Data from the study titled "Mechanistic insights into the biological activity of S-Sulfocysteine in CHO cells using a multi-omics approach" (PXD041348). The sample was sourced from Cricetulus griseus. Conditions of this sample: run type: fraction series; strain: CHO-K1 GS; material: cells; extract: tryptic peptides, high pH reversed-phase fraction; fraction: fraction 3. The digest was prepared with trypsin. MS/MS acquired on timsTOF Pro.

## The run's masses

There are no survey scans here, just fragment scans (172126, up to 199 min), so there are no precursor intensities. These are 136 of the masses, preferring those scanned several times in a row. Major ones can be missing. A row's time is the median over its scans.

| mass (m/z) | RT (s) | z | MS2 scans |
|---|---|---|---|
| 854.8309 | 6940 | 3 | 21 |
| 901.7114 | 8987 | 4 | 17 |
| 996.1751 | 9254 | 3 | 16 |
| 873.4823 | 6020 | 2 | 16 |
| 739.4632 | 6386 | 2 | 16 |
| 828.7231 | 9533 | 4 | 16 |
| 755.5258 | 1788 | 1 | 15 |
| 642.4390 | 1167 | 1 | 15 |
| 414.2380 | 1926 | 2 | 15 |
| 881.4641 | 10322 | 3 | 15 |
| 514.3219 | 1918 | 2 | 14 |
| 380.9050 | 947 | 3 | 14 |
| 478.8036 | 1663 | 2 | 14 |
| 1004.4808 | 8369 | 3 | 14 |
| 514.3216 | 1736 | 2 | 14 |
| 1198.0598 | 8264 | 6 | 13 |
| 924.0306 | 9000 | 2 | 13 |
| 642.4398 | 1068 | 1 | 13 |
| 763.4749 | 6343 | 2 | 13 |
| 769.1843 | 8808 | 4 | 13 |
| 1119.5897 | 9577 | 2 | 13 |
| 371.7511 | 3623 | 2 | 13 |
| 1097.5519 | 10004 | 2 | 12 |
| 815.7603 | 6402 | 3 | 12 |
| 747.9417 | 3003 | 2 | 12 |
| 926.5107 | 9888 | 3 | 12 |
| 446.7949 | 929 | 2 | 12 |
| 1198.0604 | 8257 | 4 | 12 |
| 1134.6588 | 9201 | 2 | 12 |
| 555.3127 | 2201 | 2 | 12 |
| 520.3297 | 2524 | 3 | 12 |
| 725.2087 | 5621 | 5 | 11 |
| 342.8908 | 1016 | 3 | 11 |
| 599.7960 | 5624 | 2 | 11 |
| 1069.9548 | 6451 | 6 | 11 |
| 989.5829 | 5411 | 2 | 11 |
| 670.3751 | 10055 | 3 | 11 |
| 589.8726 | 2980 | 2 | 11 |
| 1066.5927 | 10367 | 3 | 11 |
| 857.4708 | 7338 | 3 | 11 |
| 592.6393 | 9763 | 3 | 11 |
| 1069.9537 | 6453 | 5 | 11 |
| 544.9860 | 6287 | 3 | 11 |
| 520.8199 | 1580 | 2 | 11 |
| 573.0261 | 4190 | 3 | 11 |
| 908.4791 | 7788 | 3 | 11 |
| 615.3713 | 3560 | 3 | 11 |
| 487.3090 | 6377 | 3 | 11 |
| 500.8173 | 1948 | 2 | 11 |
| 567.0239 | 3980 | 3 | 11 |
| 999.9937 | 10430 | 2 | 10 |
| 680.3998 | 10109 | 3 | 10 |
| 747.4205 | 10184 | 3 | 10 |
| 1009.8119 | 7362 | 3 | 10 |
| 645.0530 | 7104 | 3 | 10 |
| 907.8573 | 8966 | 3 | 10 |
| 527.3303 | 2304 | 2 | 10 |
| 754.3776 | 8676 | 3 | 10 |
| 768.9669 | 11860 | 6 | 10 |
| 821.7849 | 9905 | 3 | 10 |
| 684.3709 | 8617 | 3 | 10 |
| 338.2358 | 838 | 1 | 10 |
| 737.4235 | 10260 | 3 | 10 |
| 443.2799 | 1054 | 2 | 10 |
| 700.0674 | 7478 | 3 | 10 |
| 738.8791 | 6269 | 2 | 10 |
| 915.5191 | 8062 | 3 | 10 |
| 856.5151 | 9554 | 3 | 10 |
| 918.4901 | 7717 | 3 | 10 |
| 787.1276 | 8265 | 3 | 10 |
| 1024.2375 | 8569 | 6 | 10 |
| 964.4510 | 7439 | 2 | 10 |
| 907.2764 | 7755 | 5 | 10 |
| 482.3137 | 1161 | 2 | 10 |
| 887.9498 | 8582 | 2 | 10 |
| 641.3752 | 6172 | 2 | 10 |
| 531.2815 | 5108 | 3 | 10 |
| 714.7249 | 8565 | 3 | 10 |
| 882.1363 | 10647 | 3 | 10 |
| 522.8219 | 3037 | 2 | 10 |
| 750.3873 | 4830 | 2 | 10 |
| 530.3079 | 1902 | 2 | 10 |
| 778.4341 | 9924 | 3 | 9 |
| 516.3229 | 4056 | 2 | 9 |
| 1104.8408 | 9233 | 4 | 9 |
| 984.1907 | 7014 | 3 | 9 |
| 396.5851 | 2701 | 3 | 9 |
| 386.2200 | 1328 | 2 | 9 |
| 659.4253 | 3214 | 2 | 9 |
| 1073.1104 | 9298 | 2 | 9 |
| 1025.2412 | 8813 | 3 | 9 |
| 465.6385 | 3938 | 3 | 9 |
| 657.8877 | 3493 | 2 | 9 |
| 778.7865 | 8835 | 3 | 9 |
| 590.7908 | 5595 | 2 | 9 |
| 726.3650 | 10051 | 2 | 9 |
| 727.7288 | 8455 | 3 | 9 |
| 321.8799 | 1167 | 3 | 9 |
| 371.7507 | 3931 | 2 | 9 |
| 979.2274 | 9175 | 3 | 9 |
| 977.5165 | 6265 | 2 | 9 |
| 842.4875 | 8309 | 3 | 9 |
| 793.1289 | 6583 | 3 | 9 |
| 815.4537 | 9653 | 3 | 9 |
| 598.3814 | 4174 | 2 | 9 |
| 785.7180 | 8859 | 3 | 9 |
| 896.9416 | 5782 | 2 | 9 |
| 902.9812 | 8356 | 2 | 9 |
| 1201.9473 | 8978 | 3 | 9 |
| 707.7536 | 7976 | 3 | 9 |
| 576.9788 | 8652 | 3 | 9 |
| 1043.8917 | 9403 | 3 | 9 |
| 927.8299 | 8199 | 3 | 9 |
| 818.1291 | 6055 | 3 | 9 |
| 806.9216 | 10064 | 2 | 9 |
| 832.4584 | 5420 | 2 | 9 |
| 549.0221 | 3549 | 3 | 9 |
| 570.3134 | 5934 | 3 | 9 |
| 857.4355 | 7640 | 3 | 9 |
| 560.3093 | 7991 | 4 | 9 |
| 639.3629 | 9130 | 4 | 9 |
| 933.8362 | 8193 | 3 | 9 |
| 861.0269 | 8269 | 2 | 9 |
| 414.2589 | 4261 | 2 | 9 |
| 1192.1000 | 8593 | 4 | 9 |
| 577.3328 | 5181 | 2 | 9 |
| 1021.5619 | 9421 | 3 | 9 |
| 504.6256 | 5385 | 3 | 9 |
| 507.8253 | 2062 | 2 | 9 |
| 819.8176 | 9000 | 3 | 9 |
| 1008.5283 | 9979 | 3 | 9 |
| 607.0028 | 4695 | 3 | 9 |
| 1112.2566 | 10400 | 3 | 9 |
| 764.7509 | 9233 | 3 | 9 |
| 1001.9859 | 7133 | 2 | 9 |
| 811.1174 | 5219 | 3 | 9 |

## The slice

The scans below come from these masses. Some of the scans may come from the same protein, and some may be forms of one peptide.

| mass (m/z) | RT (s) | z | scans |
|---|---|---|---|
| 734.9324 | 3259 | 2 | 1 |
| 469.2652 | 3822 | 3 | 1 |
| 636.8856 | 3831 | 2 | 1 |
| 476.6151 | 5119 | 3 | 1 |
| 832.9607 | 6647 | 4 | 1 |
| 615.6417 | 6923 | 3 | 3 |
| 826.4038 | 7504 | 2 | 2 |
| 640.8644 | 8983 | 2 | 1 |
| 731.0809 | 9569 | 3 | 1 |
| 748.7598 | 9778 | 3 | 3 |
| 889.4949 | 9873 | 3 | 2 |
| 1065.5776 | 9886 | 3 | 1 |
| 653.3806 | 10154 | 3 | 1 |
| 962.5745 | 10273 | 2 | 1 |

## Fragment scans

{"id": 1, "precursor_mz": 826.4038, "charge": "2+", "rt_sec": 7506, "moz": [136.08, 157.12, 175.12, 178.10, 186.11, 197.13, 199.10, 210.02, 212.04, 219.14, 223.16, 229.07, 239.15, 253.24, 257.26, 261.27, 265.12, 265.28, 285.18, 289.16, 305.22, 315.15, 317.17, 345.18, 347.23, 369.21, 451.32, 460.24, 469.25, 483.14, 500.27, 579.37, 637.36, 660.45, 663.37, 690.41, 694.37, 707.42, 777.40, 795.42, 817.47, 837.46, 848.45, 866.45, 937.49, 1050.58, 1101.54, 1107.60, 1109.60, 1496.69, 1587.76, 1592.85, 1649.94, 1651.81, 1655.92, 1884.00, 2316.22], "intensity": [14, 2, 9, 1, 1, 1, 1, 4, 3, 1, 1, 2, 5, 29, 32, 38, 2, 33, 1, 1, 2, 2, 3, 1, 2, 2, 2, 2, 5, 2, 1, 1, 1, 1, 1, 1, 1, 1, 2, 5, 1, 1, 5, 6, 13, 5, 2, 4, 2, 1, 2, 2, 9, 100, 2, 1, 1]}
Top hit: (tmtpro)-MDFYGAYLPDR
Certainty: 0.60
From: Calcium-binding and coiled-coil domain-containing protein 2 (Calcoco2, G3HJN1), if the peptide is right
Fragment assignments: prec at 1651.81; Y immonium at 136.08; y1 at 175.12; y9 at 1101.54; tag ion at 305.22; y4 at 500.27

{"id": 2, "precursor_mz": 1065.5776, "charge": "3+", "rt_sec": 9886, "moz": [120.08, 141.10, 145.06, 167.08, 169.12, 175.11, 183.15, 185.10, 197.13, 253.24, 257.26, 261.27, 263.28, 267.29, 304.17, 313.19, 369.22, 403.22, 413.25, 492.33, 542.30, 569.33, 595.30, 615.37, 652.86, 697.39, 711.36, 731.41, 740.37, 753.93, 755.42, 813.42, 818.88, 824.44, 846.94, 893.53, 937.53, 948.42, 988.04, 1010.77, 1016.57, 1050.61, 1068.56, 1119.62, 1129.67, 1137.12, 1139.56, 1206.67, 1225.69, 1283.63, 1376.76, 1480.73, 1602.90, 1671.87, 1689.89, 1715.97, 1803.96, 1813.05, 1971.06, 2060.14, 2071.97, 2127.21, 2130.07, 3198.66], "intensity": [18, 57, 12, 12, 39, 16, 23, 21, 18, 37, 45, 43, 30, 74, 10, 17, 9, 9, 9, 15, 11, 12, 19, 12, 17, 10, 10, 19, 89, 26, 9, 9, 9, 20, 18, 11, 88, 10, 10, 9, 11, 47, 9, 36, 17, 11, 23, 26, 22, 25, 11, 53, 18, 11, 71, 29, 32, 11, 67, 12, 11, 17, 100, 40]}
Top hit: (tmtpro)-YQDLLISSPALPLPVGSPSSQPEPLER
Certainty: 0.90
From: 2-(3-amino-3-carboxypropyl)histidine synthase subunit 2 (DPH2, Q002B5)
Fragment assignments: y14 2+ at 740.37; b5 at 937.53; y16 at 1689.89; y19 at 1971.06; b6 at 1050.61; b7-H2O at 1119.62; b13 at 1715.97; b8-H2O at 1206.67; y12 at 1283.63; y10 at 1139.56; b4 at 824.44; b12 at 1602.90; b14 at 1813.05; y16-H2O at 1671.87; b3 at 711.36

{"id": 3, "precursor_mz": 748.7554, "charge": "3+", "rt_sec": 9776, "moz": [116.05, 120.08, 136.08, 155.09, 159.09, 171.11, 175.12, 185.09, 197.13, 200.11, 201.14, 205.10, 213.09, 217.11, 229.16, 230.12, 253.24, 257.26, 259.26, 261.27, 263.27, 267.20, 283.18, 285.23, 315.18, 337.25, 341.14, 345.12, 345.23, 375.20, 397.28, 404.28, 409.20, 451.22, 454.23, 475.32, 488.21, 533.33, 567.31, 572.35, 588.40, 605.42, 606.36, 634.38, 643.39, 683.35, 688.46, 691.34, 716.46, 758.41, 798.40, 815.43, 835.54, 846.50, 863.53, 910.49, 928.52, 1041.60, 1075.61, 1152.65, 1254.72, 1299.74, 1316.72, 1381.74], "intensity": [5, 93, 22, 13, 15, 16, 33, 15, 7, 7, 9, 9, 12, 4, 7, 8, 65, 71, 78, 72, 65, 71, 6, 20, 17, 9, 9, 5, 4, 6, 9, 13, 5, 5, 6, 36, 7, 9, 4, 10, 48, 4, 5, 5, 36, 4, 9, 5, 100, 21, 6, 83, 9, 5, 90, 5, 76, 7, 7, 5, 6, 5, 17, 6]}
Top hit: (tmtpro)-VALQFPDQLLGDAGAVAVR
Certainty: 0.99
From: 2-(3-amino-3-carboxypropyl)histidine synthase subunit 2 (DPH2, Q002B5)
Fragment assignments: b4 at 716.46; F immonium at 120.08; b5 at 863.53; y9 at 815.43; y10 at 928.52; b3 at 588.40; b2 at 475.32; y7 at 643.39; y1 at 175.12; y8 at 758.41; b1 at 404.28; y6 at 572.35; int(PDQ) at 341.14; a4 at 688.46; a5 at 835.54; b7 at 1075.61; y11 at 1041.60; int(QFPD) at 488.21; int(PDQL) at 454.23; y9-NH3 at 798.40; y14 at 1381.74; y12-NH3 at 1152.65; b5-NH3 at 846.50; y3 at 345.23

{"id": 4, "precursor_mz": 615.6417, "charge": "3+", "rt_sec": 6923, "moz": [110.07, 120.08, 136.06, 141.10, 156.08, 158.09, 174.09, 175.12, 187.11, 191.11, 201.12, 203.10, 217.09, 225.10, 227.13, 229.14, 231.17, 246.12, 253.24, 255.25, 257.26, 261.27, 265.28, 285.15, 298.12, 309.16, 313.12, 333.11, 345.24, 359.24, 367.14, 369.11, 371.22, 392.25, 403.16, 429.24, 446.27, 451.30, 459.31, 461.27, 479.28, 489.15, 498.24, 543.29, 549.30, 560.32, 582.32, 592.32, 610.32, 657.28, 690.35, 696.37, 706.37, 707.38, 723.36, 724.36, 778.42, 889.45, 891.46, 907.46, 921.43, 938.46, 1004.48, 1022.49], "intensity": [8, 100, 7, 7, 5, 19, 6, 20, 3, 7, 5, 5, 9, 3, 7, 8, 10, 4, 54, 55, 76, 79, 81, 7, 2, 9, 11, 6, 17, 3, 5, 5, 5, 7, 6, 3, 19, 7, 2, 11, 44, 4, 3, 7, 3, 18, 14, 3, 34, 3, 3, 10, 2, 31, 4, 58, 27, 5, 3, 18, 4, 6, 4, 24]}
Top hit: (tmtpro)-SSMNVDEAFNSLAR
Certainty: 0.99
From: Ras-related protein Rab-13 (Rab13, A0A8C2MV92)
Fragment assignments: F immonium at 120.08; b4 at 724.36; b2 at 479.28; b3 at 610.32; y6 at 707.38; y7 at 778.42; y9 at 1022.49; y1 at 175.12; y1-NH3 at 158.09; y4 at 446.27; y8 at 907.46; y5 at 560.32; a3 at 582.32; b2-H2O at 461.27; a4 at 696.37; b1 at 392.25; y5-NH3 at 543.29; b6 at 938.46; y8-H2O at 889.45; y9-H2O at 1004.48; b6-NH3 at 921.43; y6-NH3 at 690.35; y3 at 359.24; y4-NH3 at 429.24

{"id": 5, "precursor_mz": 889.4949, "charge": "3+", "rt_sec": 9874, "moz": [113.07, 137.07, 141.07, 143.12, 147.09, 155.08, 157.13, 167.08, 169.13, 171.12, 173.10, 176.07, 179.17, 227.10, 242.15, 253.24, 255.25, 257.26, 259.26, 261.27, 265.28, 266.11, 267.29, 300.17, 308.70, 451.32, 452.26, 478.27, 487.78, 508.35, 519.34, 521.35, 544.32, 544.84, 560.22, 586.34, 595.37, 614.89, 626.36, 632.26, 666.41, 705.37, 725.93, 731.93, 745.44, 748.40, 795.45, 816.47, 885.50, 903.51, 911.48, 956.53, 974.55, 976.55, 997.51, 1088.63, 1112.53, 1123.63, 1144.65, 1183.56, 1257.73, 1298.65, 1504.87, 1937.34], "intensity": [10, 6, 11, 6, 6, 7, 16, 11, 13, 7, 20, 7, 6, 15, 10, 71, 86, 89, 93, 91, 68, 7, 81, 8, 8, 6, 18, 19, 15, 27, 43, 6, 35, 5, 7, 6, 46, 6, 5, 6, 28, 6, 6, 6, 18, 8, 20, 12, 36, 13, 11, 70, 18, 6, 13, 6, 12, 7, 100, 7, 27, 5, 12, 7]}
Top hit: (tmtpro)-TIPEASALGLILADSDEASGK(tmtpro)
Certainty: 0.99
From: PAN2-PAN3 deadenylation complex catalytic subunit PAN2 (Pan2, A0A9J7H750)
Fragment assignments: b9 at 1144.65; b7-H2O at 956.53; y3 at 595.37; b2 at 519.34; b6-H2O at 885.50; y4 at 666.41; y2 at 508.35; b10 at 1257.73; y5 at 795.45; b4 at 745.44; b7 at 974.55; b6 at 903.51; y7 at 997.51; b5 at 816.47; y8 at 1112.53; int(ALG) at 242.15; y9 at 1183.56; y11 2+ at 705.37; y1 at 451.32

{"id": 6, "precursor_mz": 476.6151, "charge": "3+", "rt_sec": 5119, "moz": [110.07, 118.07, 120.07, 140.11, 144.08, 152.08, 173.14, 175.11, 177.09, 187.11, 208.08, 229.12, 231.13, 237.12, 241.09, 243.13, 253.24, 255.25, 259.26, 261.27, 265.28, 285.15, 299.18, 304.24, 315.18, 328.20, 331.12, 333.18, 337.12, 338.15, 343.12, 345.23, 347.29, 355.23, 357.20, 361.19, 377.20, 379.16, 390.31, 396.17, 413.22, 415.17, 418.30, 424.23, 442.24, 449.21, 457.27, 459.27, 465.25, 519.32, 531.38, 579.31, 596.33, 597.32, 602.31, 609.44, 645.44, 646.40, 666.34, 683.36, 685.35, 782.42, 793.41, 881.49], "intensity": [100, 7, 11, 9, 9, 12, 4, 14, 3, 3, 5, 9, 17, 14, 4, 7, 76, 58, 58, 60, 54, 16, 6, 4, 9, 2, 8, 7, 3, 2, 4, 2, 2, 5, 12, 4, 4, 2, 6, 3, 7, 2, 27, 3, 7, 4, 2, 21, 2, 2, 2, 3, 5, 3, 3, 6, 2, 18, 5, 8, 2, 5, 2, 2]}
Top hit: (tmtpro)-LLDVSHNGLR
Certainty: 0.99
From: Volume-regulated anion channel subunit LRRC8E (Lrrc8e, G3HRS1)
Fragment assignments: H immonium at 110.07; b1 at 418.30; y4 at 459.27; b3 at 646.40; y6 at 683.36; y4-NH3 at 442.24; y6-H2O 2+ at 333.18; y5 at 596.33; y7 at 782.42; y6-NH3 at 666.34; y5-NH3 at 579.31; b2 at 531.38; y3-NH3 at 328.20; y3 at 345.23

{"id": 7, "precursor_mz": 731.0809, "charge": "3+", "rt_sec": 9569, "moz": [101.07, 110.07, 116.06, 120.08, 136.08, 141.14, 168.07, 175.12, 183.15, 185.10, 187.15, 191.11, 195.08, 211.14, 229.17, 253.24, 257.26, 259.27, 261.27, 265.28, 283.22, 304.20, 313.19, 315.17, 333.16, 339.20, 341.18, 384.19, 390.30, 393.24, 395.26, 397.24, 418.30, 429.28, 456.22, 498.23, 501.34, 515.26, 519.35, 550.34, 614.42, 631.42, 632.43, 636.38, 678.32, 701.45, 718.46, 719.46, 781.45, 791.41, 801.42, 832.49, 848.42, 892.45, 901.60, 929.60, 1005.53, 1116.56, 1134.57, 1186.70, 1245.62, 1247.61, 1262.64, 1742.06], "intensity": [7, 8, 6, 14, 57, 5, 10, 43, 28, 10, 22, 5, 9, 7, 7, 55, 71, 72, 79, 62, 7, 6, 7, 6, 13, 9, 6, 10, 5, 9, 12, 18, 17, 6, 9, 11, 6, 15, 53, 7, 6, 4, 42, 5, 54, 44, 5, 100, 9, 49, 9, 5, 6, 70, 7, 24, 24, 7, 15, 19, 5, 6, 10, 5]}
Top hit: (tmtpro)-ITISPLQELTLYNPER
Certainty: 0.99
From: Insulin-like growth factor 2 mRNA binding protein 3 (Igf2bp3, A0A8C2M2G3)
Fragment assignments: b4 at 719.46; y7 at 892.45; Y immonium at 136.08; y5 at 678.32; b2 at 519.35; y6 at 791.41; b4-H2O at 701.45; y1 at 175.12; b3 at 632.43; y8 at 1005.53; b6 at 929.60; b8 at 1186.70; b1 at 418.30; y4 at 515.26; y9 at 1134.57; y4-NH3 at 498.23; y10 at 1262.64; y3-NH3 at 384.19; int(PLQ) at 339.20; Q immonium at 101.07; y9-H2O at 1116.56; a6 at 901.60; b3-H2O at 614.42; b2-H2O at 501.34; y10-NH3 at 1245.62; a1 at 390.30

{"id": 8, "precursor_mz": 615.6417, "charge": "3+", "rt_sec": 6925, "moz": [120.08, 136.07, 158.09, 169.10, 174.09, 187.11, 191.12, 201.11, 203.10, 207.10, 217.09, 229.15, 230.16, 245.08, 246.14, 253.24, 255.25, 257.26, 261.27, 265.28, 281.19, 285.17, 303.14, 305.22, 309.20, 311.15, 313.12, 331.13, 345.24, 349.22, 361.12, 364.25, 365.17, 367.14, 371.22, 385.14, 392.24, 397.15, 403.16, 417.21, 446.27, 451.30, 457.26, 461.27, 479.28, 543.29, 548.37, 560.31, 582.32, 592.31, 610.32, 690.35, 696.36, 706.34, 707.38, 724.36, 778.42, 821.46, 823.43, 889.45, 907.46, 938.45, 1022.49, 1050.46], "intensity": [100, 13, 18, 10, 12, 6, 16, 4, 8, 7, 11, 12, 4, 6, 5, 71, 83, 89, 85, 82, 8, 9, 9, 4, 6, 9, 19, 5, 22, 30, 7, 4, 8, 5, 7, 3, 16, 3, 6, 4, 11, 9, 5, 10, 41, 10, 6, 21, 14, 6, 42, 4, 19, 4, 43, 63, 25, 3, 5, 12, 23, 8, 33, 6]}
The same precursor as scan 4 and at about the same time. The peaks in common include that scan's b4, b6, y4, y5, y6, y7, y8 and y9.
Top hit: (tmtpro)-SSMNVDEAFNSLAR
Certainty: 0.99
From: Ras-related protein Rab-13 (Rab13, A0A8C2MV92)
Fragment assignments: F immonium at 120.08; b4 at 724.36; y6 at 707.38; b3 at 610.32; b2 at 479.28; y9 at 1022.49; y7 at 778.42; y8 at 907.46; y5 at 560.31; a4 at 696.36; y1-NH3 at 158.09; b1 at 392.24; a3 at 582.32; y8-H2O at 889.45; y4 at 446.27; y5-NH3 at 543.29; b2-H2O at 461.27; b6 at 938.45; b7-NH3 at 1050.46; b3-H2O at 592.31; b5 at 823.43; y6-NH3 at 690.35; a1 at 364.25

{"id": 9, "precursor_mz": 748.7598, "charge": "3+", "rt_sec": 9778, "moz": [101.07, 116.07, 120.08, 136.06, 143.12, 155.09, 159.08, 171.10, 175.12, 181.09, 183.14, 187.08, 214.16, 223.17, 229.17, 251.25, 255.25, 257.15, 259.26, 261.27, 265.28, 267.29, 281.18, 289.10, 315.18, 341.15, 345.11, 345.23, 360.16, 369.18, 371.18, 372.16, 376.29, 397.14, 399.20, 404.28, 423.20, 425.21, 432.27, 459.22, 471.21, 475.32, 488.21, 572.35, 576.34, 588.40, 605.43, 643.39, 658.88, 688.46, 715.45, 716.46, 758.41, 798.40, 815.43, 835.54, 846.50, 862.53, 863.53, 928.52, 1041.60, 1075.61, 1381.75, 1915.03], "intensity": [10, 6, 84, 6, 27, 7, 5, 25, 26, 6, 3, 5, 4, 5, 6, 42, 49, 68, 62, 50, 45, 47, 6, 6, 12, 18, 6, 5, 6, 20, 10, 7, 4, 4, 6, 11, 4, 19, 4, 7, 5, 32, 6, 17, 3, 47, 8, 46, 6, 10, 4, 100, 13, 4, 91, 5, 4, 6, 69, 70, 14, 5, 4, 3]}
The same precursor as scan 3 and at about the same time. The peaks in common include that scan's y3, y6, y7, y8, y9, y10, y11 and y14.
Top hit: (tmtpro)-VALQFPDQLLGDAGAVAVR
Certainty: 0.99
From: 2-(3-amino-3-carboxypropyl)histidine synthase subunit 2 (DPH2, Q002B5)
Fragment assignments: b4 at 716.46; y9 at 815.43; F immonium at 120.08; y10 at 928.52; b5 at 863.53; b3 at 588.40; y7 at 643.39; b2 at 475.32; y1 at 175.12; int(PDQ) at 341.15; y6 at 572.35; y11 at 1041.60; y8 at 758.41; b1 at 404.28; a4 at 688.46; y3 at 345.23; b7 at 1075.61; a5 at 835.54; b5-NH3 at 846.50; a1 at 376.29; y9-NH3 at 798.40; y14 at 1381.75

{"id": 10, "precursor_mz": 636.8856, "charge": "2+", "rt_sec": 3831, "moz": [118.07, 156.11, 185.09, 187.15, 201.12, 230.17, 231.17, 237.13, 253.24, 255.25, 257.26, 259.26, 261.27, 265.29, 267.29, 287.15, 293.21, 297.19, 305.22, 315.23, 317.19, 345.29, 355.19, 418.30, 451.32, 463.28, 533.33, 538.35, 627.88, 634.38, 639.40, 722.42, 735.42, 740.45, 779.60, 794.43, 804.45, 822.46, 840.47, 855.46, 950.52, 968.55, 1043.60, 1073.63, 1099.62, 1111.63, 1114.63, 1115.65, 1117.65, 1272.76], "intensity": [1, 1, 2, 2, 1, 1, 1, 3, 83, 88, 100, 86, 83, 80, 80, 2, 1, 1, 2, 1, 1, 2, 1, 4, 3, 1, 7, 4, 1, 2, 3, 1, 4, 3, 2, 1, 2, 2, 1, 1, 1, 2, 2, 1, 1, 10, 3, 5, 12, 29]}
Top hit: not identified

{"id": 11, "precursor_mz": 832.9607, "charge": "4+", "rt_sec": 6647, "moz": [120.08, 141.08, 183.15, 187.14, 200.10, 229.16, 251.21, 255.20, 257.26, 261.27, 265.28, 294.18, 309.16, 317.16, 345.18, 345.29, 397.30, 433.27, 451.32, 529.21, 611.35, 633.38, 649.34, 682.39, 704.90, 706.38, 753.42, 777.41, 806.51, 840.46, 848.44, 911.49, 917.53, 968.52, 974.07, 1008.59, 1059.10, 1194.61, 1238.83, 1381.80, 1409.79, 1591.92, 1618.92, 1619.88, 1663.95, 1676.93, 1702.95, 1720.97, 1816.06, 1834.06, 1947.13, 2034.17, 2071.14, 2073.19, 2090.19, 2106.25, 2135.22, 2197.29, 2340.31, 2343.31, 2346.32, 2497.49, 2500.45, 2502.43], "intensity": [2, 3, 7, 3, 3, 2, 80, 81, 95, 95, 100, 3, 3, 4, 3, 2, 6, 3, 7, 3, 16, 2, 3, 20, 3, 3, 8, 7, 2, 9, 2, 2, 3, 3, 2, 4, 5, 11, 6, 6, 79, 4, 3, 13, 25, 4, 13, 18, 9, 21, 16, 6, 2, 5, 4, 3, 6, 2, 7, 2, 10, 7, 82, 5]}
Top hit: (tmtpro)-ENTGAAEK(tmtpro)PITILSTPEGASAAC(cam)K(tmtpro)
Certainty: 0.99
From: Insulin-like growth factor 2 mRNA binding protein 3 (Igf2bp3, A0A8C2M2G3)
Fragment assignments: b8 at 1409.79; b12 at 1834.06; y3 at 682.39; b11 at 1720.97; b13 at 1947.13; y2 at 611.35; b11-H2O at 1702.95; y9 at 1194.61; y5 at 840.46; b12-H2O at 1816.06; y4 at 753.42; y1 at 451.32; b5 at 777.41; b14 at 2034.17; b15 at 2135.22; b15-H2O 2+ at 1059.10; b14-H2O 2+ at 1008.59; b12 2+ at 917.53; b3 at 649.34; y7 at 968.52; b13 2+ at 974.07; b6 at 848.44; y6 at 911.49; b17-H2O at 2343.31

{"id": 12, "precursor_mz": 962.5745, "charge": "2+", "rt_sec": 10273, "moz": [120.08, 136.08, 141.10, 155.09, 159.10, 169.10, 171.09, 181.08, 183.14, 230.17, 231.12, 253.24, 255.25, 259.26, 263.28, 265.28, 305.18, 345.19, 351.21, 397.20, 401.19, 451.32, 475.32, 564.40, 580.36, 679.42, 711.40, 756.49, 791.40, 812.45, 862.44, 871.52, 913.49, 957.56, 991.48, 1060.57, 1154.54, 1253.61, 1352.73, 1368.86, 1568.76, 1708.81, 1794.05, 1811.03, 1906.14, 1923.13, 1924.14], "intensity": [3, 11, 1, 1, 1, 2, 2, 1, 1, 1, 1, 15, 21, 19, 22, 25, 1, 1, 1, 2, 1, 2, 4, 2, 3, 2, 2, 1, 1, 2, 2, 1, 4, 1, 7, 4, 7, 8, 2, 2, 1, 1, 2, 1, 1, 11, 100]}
Top hit: (tmtpro)-FLAWYFLDLK(tmtpro)
Certainty: 0.50
Not ruled out: (tmtpro)-LGRGWRELAEK(tmtpro) at M+1 0.10
Another sequence also explains some of the peaks.
From: PAN2-PAN3 deadenylation complex catalytic subunit PAN2 (Pan2, A0A9J7H750), if the peptide is right
Fragment assignments (top candidate): Y immonium at 136.08; F immonium at 120.08; y2 at 564.40; y1 at 451.32; y3 at 679.42

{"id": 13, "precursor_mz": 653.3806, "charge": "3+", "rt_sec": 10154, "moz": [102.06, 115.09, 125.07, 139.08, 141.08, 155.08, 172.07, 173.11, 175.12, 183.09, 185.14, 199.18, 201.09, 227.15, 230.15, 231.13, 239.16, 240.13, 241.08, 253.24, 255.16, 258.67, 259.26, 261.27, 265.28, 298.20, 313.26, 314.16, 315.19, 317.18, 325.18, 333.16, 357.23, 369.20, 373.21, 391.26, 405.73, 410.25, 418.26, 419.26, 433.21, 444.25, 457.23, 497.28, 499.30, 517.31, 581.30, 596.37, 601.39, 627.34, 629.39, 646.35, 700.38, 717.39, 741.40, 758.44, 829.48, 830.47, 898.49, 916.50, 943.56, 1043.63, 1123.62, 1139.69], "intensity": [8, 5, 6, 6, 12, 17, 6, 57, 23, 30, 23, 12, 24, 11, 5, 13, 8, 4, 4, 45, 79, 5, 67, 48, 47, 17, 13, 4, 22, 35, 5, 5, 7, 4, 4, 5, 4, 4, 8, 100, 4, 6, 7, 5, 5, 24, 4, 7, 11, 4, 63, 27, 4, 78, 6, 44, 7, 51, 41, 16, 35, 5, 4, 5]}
Top hit: (tmtpro)-NPIEASVLLAEASLAR
Certainty: 0.99
From: PAN2-PAN3 deadenylation complex catalytic subunit PAN2 (Pan2, A0A9J7H750)
Fragment assignments: b1 at 419.26; y7 at 717.39; b3 at 629.39; y8 at 830.47; b4 at 758.44; b6-H2O at 898.49; y9 at 943.56; y6 at 646.35; y5 at 517.31; y1 at 175.12; b6 at 916.50; a3 at 601.39; b5 at 829.48; b4-NH3 at 741.40; y5-H2O at 499.30; a1 at 391.26; y7-NH3 at 700.38

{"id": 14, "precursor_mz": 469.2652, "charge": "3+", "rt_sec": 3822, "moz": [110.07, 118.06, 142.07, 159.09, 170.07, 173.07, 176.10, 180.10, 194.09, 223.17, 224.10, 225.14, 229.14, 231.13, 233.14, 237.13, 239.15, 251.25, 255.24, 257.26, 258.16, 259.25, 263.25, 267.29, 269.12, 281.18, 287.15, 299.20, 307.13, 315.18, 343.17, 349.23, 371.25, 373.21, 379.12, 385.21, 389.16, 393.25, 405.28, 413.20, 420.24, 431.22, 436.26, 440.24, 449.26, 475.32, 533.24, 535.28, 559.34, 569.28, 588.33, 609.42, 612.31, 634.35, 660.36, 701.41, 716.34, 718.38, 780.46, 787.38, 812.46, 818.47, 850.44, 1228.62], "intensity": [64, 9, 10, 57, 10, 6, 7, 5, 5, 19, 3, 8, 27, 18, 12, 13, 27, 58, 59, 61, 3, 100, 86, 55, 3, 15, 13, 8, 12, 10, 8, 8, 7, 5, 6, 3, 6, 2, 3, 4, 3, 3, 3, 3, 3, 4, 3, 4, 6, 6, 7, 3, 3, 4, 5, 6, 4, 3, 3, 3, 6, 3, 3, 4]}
Top hit: none found

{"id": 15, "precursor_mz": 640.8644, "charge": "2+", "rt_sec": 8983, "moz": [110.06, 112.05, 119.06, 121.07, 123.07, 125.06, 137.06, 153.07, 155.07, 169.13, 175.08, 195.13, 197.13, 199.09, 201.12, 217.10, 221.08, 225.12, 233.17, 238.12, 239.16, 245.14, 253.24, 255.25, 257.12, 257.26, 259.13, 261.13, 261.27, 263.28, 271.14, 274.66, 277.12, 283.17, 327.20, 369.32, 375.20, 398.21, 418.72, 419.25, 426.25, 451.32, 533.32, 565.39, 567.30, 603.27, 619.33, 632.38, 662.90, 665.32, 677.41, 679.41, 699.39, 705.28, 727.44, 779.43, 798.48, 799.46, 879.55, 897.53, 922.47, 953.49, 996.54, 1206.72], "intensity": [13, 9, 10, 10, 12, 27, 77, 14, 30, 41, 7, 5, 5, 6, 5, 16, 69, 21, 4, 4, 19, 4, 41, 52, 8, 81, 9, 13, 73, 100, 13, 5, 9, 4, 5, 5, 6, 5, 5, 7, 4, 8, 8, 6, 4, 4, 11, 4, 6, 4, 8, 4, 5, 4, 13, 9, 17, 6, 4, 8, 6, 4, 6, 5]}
Top hit: (ac)-MIPVAEFK(tmtpro)
Certainty: 0.90
From: Volume-regulated anion channel subunit LRRC8E (Lrrc8e, G3HRS1)
Fragment assignments: y4 at 798.48; y3 at 727.44; y1 at 451.32; y5 at 897.53

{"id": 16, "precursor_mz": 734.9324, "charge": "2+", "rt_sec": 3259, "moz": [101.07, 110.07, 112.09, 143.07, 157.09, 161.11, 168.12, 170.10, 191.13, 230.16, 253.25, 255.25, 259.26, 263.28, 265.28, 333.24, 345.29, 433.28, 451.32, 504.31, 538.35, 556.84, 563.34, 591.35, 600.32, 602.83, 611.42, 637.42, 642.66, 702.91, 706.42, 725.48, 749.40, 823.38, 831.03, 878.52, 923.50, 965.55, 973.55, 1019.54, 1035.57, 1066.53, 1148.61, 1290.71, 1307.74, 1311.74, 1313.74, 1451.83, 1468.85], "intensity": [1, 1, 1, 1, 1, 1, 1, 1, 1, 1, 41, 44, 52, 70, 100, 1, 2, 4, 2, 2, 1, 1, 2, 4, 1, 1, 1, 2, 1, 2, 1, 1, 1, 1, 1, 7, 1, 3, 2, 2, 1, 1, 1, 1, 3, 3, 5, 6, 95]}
Top hit: (tmtpro)-QASPGSVSK(tmtpro)
Certainty: 0.90
From: Insulin-like growth factor 2 mRNA binding protein 3 (Igf2bp3, A0A8C2M2G3)
Fragment assignments: prec at 1468.85; y6 at 878.52; b3 at 591.35; b1 at 433.28; y7 at 965.55; y3 at 637.42; b2 at 504.31; a3 at 563.34; y1 at 451.32; Q immonium at 101.07; y2 at 538.35

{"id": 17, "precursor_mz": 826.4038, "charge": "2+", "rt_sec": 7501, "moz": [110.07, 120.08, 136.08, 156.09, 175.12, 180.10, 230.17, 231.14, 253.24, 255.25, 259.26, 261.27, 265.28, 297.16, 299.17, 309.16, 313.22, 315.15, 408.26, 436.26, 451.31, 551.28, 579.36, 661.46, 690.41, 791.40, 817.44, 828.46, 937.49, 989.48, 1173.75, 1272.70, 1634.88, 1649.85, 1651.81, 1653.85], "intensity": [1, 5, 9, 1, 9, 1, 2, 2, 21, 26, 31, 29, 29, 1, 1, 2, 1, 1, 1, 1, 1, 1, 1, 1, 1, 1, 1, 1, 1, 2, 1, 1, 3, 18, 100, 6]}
Top hit: (tmtpro)-MDFYGAYLPDR
Certainty: 0.90
From: Calcium-binding and coiled-coil domain-containing protein 2 (Calcoco2, G3HJN1)
Fragment assignments: prec at 1651.81; Y immonium at 136.08; y1 at 175.12; F immonium at 120.08; b6 at 989.48; b2 at 551.28; y7 at 791.40; b1 at 436.26; a1 at 408.26

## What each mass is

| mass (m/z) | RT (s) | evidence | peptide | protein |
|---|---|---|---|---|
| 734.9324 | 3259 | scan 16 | (tmtpro)-QASPGSVSK(tmtpro) | Igf2bp3 |
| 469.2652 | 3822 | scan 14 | unknown | - |
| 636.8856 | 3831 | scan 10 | unknown | - |
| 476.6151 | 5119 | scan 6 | (tmtpro)-LLDVSHNGLR | Lrrc8e |
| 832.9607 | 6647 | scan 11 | (tmtpro)-ENTGAAEK(tmtpro)PITILSTPEGASAAC(cam)K(tmtpro) | Igf2bp3 |
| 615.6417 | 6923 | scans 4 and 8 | (tmtpro)-SSMNVDEAFNSLAR | Rab13 |
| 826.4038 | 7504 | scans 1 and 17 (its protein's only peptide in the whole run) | (tmtpro)-MDFYGAYLPDR | Calcoco2 (rests on one peptide) |
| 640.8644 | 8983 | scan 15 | (ac)-MIPVAEFK(tmtpro) | Lrrc8e |
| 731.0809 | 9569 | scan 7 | (tmtpro)-ITISPLQELTLYNPER | Igf2bp3 |
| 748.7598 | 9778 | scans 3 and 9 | (tmtpro)-VALQFPDQLLGDAGAVAVR | DPH2 |
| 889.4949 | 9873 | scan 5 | (tmtpro)-TIPEASALGLILADSDEASGK(tmtpro) | Pan2 |
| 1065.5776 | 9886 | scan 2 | (tmtpro)-YQDLLISSPALPLPVGSPSSQPEPLER | DPH2 |
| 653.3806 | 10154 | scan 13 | (tmtpro)-NPIEASVLLAEASLAR | Pan2 |
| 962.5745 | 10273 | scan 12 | (tmtpro)-FLAWYFLDLK(tmtpro) (only a guess) | Pan2, if the peptide is right |

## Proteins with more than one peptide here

- Scans 2, 3 and 9: 2 peptides of 2-(3-amino-3-carboxypropyl)histidine synthase subunit 2 (DPH2, Q002B5). These scans cover residues 50-68 and 172-198 of its 489 residues.
- Scans 5 and 13: 2 peptides of PAN2-PAN3 deadenylation complex catalytic subunit PAN2 (Pan2, A0A9J7H750). These scans cover residues 592-612 and 941-956 of its 1208 residues. Scan 12 may belong here too.
- Scans 6 and 15: 2 peptides of Volume-regulated anion channel subunit LRRC8E (Lrrc8e, G3HRS1). These scans cover residues 1-8 and 679-688 of its 795 residues.
- Scans 7, 11 and 16: 3 peptides of Insulin-like growth factor 2 mRNA binding protein 3 (Igf2bp3, A0A8C2M2G3). These scans cover residues 182-190, 235-258 and 310-325 of its 579 residues.